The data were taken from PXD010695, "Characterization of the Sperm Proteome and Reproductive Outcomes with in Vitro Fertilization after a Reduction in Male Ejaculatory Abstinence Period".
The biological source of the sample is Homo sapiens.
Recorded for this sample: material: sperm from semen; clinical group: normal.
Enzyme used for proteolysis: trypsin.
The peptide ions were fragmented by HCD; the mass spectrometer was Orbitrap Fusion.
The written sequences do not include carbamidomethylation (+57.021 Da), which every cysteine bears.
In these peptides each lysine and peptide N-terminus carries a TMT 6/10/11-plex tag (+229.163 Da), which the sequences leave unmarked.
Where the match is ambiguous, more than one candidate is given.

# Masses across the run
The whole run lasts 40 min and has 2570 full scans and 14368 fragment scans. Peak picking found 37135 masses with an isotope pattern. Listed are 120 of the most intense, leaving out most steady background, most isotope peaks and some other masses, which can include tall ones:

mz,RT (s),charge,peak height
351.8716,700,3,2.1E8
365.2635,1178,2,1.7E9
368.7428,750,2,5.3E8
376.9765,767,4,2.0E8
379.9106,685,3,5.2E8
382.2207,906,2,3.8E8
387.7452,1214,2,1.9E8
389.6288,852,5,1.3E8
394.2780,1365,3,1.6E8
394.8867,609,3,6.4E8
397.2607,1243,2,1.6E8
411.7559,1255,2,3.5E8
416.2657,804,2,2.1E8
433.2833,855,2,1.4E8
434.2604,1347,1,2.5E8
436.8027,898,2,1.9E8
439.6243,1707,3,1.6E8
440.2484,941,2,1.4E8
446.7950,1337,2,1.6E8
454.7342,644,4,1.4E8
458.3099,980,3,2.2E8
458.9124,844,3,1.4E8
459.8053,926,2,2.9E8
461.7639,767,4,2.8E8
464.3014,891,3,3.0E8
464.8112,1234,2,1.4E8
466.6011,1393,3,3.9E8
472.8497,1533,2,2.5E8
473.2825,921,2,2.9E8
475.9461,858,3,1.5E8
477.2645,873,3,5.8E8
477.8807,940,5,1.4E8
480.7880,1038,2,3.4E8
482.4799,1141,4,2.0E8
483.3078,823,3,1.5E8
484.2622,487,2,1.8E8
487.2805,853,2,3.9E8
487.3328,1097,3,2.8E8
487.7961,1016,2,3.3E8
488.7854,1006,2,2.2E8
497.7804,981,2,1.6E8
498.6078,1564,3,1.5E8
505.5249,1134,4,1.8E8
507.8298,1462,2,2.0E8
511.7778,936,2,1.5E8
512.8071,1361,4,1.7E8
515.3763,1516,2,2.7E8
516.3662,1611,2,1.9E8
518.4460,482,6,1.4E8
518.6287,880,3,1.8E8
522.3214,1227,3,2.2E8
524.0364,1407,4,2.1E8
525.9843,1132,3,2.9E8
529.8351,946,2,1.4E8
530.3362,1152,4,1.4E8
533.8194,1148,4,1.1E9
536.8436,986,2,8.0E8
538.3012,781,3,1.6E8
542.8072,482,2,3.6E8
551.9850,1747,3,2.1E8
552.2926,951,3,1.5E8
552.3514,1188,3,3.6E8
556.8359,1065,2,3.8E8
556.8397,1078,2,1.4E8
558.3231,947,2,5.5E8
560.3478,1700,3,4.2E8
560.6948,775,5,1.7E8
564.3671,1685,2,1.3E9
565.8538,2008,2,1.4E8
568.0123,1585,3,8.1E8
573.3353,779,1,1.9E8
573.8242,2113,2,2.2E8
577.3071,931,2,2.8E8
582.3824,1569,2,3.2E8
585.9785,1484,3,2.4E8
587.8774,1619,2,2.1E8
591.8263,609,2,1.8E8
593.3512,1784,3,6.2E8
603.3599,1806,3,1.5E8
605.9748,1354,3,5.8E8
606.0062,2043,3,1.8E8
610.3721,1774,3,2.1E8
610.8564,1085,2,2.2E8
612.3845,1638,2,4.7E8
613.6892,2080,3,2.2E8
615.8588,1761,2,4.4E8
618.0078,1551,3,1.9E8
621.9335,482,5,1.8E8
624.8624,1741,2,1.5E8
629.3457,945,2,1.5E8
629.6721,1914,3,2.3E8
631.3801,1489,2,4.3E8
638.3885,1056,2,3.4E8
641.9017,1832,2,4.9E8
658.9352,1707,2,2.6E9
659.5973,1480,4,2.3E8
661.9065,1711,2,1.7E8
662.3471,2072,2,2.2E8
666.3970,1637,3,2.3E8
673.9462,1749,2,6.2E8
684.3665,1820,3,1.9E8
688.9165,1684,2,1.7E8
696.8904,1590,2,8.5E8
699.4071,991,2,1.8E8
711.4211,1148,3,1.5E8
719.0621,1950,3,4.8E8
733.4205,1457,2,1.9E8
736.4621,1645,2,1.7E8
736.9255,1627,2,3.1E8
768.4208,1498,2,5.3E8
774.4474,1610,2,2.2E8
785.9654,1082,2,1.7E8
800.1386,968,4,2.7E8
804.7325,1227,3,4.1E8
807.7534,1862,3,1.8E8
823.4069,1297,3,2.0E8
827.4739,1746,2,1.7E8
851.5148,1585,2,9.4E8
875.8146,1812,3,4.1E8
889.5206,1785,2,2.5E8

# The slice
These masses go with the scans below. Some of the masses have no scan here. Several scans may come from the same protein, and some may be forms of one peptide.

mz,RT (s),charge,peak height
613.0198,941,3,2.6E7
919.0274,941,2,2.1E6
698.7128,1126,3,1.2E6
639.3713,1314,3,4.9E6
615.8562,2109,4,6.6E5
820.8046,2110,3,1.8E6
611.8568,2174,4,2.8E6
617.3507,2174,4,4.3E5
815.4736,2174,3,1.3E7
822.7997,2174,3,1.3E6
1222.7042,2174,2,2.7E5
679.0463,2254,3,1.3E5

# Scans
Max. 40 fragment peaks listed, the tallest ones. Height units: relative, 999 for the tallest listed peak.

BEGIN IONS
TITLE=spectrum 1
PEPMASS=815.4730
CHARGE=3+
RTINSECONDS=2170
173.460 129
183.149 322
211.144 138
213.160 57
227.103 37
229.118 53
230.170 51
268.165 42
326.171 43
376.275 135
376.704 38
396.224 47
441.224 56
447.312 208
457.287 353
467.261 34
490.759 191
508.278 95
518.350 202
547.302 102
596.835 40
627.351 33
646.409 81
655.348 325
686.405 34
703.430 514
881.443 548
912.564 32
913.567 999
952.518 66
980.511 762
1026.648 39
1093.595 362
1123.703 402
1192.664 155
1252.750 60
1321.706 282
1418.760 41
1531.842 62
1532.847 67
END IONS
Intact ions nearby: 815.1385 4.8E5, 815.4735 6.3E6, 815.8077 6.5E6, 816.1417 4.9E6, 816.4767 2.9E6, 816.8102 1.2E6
Rank 1: FMFPEVIVEPIPIGQAAK - high
Source protein: Nucleoside diphosphate kinase homolog 5 (NME5, P56597)
Fragment ions: int PI-CO = 183.149, int PI = 211.144, int VI = 213.160, int PE = 227.103, int EV = 229.118, whole tag = 230.170, int PIG = 268.165, int PEV = 326.171, y1 = 376.275, int PIGQ = 396.224, y2 = 447.312, y7++ = 457.287, int PIGQA = 467.261, b2 = 508.278, y3 = 518.350, a3 = 627.351, y4 = 646.409, b3 = 655.348, y5-NH3 = 686.405, y5 = 703.430, b5 = 881.443, y7 = 913.567, a6 = 952.518, b6 = 980.511, y8 = 1026.648, b7 = 1093.595, y9 = 1123.703, b8 = 1192.664, y10 = 1252.750, b9 = 1321.706, b10 = 1418.760, b11 = 1531.842, b11 13C = 1532.847

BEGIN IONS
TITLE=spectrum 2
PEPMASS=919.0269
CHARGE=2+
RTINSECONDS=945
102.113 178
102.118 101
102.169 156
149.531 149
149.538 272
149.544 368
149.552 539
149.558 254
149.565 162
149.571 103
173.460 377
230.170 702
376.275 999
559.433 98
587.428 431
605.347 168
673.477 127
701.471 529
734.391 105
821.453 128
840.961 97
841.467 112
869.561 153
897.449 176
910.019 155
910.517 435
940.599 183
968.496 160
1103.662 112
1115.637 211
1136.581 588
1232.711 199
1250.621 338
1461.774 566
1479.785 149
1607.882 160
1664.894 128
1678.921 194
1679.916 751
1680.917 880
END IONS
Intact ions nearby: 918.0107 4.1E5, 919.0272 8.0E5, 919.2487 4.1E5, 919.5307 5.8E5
Rank 1: KNPAAYENDK - high
Source protein: Cytochrome b-c1 complex subunit 8 (UQCRQ, O14949)
Fragment ions: whole tag = 230.170, y1 = 376.275, a1 = 559.433, b1 = 587.428, y3 = 605.347, a2 = 673.477, b2 = 701.471, y4 = 734.391, b4 = 869.561, y5 = 897.449, prec-H2O++ = 910.019, prec-NH3++ = 910.517, b5 = 940.599, y6 = 968.496, b6 = 1103.662, y8 = 1136.581, b7 = 1232.711, y9 = 1250.621, b9 = 1461.774

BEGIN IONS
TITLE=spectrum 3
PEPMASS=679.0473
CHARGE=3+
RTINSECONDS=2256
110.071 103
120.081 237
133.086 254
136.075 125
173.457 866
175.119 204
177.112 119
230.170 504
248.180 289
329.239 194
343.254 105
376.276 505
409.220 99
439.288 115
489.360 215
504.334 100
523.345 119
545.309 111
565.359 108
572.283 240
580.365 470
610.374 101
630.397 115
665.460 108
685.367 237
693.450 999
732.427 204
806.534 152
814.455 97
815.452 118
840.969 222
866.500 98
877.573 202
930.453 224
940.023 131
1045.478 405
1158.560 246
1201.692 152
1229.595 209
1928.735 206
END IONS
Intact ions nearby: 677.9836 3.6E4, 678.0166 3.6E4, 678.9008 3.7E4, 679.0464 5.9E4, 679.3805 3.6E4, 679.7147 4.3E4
Rank 1: VPPGLLALDNMLYFSR - high
Source protein: Engulfment and cell motility protein 3 (ELMO3, Q96BJ8)
Fragment ions: immonium F = 120.081, immonium Y = 136.075, y1 = 175.119, whole tag = 230.170, b1 = 329.239, y3 = 409.220, b3 = 523.345, y4 = 572.283, b4 = 580.365, y5 = 685.367, b5 = 693.450, b6 = 806.534, b7 = 877.573, y7 = 930.453, y8 = 1045.478, y9 = 1158.560, y10 = 1229.595

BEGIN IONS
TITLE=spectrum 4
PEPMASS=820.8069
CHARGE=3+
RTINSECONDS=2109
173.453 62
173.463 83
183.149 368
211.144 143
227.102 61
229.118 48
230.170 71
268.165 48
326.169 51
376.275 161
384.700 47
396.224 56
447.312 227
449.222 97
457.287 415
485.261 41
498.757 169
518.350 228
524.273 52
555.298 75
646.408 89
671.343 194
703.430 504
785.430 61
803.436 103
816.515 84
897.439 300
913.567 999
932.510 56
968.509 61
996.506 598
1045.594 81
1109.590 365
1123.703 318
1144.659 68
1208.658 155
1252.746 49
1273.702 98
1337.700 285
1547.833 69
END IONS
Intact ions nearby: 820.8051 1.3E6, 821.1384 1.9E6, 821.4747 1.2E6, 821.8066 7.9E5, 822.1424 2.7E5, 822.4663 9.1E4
Relative to scan 1, the neutral mass is about 16.00 Da heavier. Shared peaks include scan 1's y2, y3, y4, y5, y7, y7++, y9 and y10. Moved by the same mass: that scan's b2 to 524.273, b3 to 671.343, b5 to 897.439, b6 to 996.506, b7 to 1109.590.
Rank 1: FM(ox)FPEVIVEPIPIGQAAK - high
Source protein: Nucleoside diphosphate kinase homolog 5 (NME5, P56597)
Fragment ions: int PI-CO = 183.149, int PI = 211.144, int PE = 227.102, int EV = 229.118, whole tag = 230.170, int PIG = 268.165, int PEV = 326.169, y1 = 376.275, int PIGQ = 396.224, y2 = 447.312, y7++ = 457.287, y3 = 518.350, b2 = 524.273, y4 = 646.408, b3 = 671.343, y5 = 703.430, y6 = 816.515, b5 = 897.439, y7 = 913.567, b6-CH4SO = 932.510, a6 = 968.509, b6 = 996.506, b7-CH4SO = 1045.594, b7 = 1109.590, y9 = 1123.703, b8-CH4SO = 1144.659, b8 = 1208.658, y10 = 1252.746, b9-CH4SO = 1273.702, b9 = 1337.700, b11 = 1547.833

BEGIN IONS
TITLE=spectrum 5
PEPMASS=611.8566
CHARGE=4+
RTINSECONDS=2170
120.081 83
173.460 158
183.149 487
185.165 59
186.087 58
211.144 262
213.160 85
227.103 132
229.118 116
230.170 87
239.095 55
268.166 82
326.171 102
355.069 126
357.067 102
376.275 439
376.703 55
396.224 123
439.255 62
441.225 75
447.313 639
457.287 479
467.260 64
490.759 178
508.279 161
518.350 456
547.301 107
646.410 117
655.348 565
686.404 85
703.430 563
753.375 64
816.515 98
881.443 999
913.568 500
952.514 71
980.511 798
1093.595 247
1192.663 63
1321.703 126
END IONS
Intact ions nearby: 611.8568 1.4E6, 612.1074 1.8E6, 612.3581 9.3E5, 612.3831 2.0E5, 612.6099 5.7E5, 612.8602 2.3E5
The same neutral mass as scan 1, in a different charge state and at about the same time. Shared peaks include that scan's b9, y1, y2, y3, y4, y5, y7 and y7++.
Rank 1: FMFPEVIVEPIPIGQAAK - high
Source protein: Nucleoside diphosphate kinase homolog 5 (NME5, P56597)
Fragment ions: immonium F = 120.081, int PI-CO = 183.149, int VI-CO = 185.165, int GQ = 186.087, int PI = 211.144, int VI = 213.160, int PE = 227.103, int EV = 229.118, whole tag = 230.170, int PIG = 268.166, int PEV = 326.171, y1 = 376.275, int PIGQ = 396.224, int PEVI = 439.255, y2 = 447.313, y7++ = 457.287, int PIGQA = 467.260, b2 = 508.279, y3 = 518.350, y4 = 646.410, b3 = 655.348, y5-NH3 = 686.404, y5 = 703.430, y6 = 816.515, b5 = 881.443, y7 = 913.568, a6 = 952.514, b6 = 980.511, b7 = 1093.595, b8 = 1192.663, b9 = 1321.703

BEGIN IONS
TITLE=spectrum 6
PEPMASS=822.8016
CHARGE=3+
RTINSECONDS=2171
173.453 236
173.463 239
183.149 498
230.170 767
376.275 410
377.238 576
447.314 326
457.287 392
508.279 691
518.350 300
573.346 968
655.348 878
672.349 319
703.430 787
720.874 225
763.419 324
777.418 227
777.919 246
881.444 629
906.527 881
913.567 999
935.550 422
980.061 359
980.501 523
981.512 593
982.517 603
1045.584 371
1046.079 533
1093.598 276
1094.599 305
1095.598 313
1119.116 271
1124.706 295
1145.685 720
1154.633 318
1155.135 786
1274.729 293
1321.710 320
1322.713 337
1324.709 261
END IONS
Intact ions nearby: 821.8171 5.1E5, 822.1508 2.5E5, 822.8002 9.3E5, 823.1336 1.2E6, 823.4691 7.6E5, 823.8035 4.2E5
Rank 1: none found

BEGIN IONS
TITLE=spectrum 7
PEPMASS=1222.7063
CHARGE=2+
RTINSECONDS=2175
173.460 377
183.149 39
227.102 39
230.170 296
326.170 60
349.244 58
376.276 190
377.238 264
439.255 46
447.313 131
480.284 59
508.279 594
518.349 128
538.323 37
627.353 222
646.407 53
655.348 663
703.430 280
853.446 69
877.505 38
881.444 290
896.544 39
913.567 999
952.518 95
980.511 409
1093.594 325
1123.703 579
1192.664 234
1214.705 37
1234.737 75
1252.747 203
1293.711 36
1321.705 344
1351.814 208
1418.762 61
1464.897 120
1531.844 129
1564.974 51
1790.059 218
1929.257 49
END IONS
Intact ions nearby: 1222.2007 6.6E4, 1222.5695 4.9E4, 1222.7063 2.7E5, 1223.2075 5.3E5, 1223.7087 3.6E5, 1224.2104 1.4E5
The same neutral mass as scan 5, at another charge and at about the same time. Recurring here: scan 5's b8, b9, y1, y2, y3, y4, y5 and y7.
Rank 1: FMFPEVIVEPIPIGQAAK - high
Source protein: Nucleoside diphosphate kinase homolog 5 (NME5, P56597)
Fragment ions: int PE = 227.102, whole tag = 230.170, int PEV = 326.170, a1 = 349.244, y1 = 376.276, b1 = 377.238, int PEVI = 439.255, y2 = 447.313, a2 = 480.284, b2 = 508.279, y3 = 518.349, int PEVIV = 538.323, a3 = 627.353, y4 = 646.407, b3 = 655.348, y5 = 703.430, a5 = 853.446, b5 = 881.444, y7-NH3 = 896.544, y7 = 913.567, a6 = 952.518, b6 = 980.511, b7 = 1093.594, y9 = 1123.703, b8 = 1192.664, y10-H2O = 1234.737, y10 = 1252.747, a9 = 1293.711, b9 = 1321.705, y11 = 1351.814, b10 = 1418.762, y12 = 1464.897, b11 = 1531.844, y15 = 1790.059

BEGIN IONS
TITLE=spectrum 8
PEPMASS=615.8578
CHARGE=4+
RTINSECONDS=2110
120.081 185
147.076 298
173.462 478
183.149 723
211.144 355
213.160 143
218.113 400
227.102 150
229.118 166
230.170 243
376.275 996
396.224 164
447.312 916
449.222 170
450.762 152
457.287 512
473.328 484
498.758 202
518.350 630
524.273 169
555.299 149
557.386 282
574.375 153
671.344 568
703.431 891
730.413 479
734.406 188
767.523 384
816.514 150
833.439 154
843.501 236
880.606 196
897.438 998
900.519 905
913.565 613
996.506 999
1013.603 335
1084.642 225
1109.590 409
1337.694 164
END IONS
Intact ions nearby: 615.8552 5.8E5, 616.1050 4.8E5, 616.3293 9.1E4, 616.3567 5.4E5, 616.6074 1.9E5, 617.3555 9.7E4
The same neutral mass as scan 4, in a different charge state and at about the same time. Shared peaks include that scan's b9, y1, y2, y3, y5, y6, y7 and y7++.
Rank 1: FM(ox)FPEVIVEPIPIGQAAK - high
Source protein: Nucleoside diphosphate kinase homolog 5 (NME5, P56597)
Fragment ions: immonium F = 120.081, int PI-CO = 183.149, int PI = 211.144, int VI = 213.160, int PE = 227.102, int EV = 229.118, whole tag = 230.170, y1 = 376.275, int PIGQ = 396.224, y2 = 447.312, y7++ = 457.287, y3 = 518.350, b2 = 524.273, b3 = 671.344, y5 = 703.431, y6 = 816.514, b5-CH4SO = 833.439, b5 = 897.438, y7 = 913.565, b6 = 996.506, b7 = 1109.590, b9 = 1337.694

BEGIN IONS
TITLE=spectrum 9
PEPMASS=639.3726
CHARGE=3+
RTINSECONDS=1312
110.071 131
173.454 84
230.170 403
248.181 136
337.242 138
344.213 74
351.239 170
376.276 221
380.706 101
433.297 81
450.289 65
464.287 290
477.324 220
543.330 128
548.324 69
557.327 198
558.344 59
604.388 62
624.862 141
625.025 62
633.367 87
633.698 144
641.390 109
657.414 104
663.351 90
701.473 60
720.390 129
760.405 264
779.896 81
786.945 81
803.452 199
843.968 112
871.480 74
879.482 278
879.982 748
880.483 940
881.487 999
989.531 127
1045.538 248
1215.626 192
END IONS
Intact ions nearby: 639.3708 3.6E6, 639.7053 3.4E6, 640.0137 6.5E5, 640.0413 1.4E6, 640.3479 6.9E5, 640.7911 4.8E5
Rank 1: NKPEWYYTK - fairly high
Source protein: Glutathione S-transferase omega-2 (GSTO2, Q9H4Y5)
Fragment ions: whole tag = 230.170, b1 = 344.213, b2++ = 351.239, y1 = 376.276, b4++ = 464.287, y2 = 477.324, b5-H2O++ = 548.324, b5++ = 557.327, prec-H2O+++ = 633.367, prec-NH3+++ = 633.698, b2 = 701.473, b7++ = 720.390, y8++ = 786.945, y4 = 803.452, y5 = 989.531, y7 = 1215.626

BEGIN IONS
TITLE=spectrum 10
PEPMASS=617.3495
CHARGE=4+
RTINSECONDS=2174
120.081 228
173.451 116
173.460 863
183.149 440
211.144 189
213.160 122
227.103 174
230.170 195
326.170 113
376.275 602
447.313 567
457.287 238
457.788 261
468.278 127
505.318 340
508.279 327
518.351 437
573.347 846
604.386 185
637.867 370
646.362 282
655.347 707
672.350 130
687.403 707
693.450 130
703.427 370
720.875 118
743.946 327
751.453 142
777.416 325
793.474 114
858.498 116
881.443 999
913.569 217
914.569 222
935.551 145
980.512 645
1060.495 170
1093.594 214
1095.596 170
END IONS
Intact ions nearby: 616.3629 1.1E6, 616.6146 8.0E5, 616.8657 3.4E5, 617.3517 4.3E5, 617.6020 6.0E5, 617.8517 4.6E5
Against scan 7, the neutral mass is about 21.97 Da heavier. The peaks in common include that scan's b5, b6, b7, y1, y2, y3, y5 and y7.
Rank 1: FMFPEVIVEPIPIGQAAK with a sodium ion in place of a proton (+21.982 Da) (unlocalised) - fairly high
Source protein: Nucleoside diphosphate kinase homolog 5 (NME5, P56597)
Fragment ions: immonium F = 120.081, int PI-CO = 183.149, int PI = 211.144, int VI = 213.160, int PE = 227.103, whole tag = 230.170, int PEV = 326.170, y1 = 376.275, y2 = 447.313, y7++ = 457.287, y7++ 13C = 457.788, y8-NH3++ = 505.318, b2 = 508.279, y3 = 518.351, y10++ = 637.867, b3 = 655.347, y11++ = 687.403, y5 = 703.427, y12++ = 743.946, y13++ = 793.474, b5 = 881.443, y7 = 913.569, y7 13C = 914.569, b6 = 980.512, b7 = 1093.594

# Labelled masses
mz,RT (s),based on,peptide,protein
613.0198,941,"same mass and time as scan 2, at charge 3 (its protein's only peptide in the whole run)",KNPAAYENDK,UQCRQ (rests on one peptide)
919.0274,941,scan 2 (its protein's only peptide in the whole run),KNPAAYENDK,UQCRQ (rests on one peptide)
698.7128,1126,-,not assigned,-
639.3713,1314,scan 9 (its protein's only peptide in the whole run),NKPEWYYTK,GSTO2 (rests on one peptide)
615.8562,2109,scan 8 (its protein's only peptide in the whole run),FM(ox)FPEVIVEPIPIGQAAK,NME5 (rests on one peptide)
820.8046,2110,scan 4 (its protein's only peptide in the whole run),FM(ox)FPEVIVEPIPIGQAAK,NME5 (rests on one peptide)
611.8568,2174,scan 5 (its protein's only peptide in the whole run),FMFPEVIVEPIPIGQAAK,NME5 (rests on one peptide)
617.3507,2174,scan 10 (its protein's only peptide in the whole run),"FMFPEVIVEPIPIGQAAK and a sodium ion in place of a proton (+21.982 Da), position not fixed by the fragments",NME5 (rests on one peptide)
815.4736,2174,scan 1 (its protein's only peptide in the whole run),FMFPEVIVEPIPIGQAAK,NME5 (rests on one peptide)
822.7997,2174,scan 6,not assigned,-
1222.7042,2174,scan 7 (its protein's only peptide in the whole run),FMFPEVIVEPIPIGQAAK,NME5 (rests on one peptide)
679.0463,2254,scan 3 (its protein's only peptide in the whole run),VPPGLLALDNMLYFSR,ELMO3 (rests on one peptide)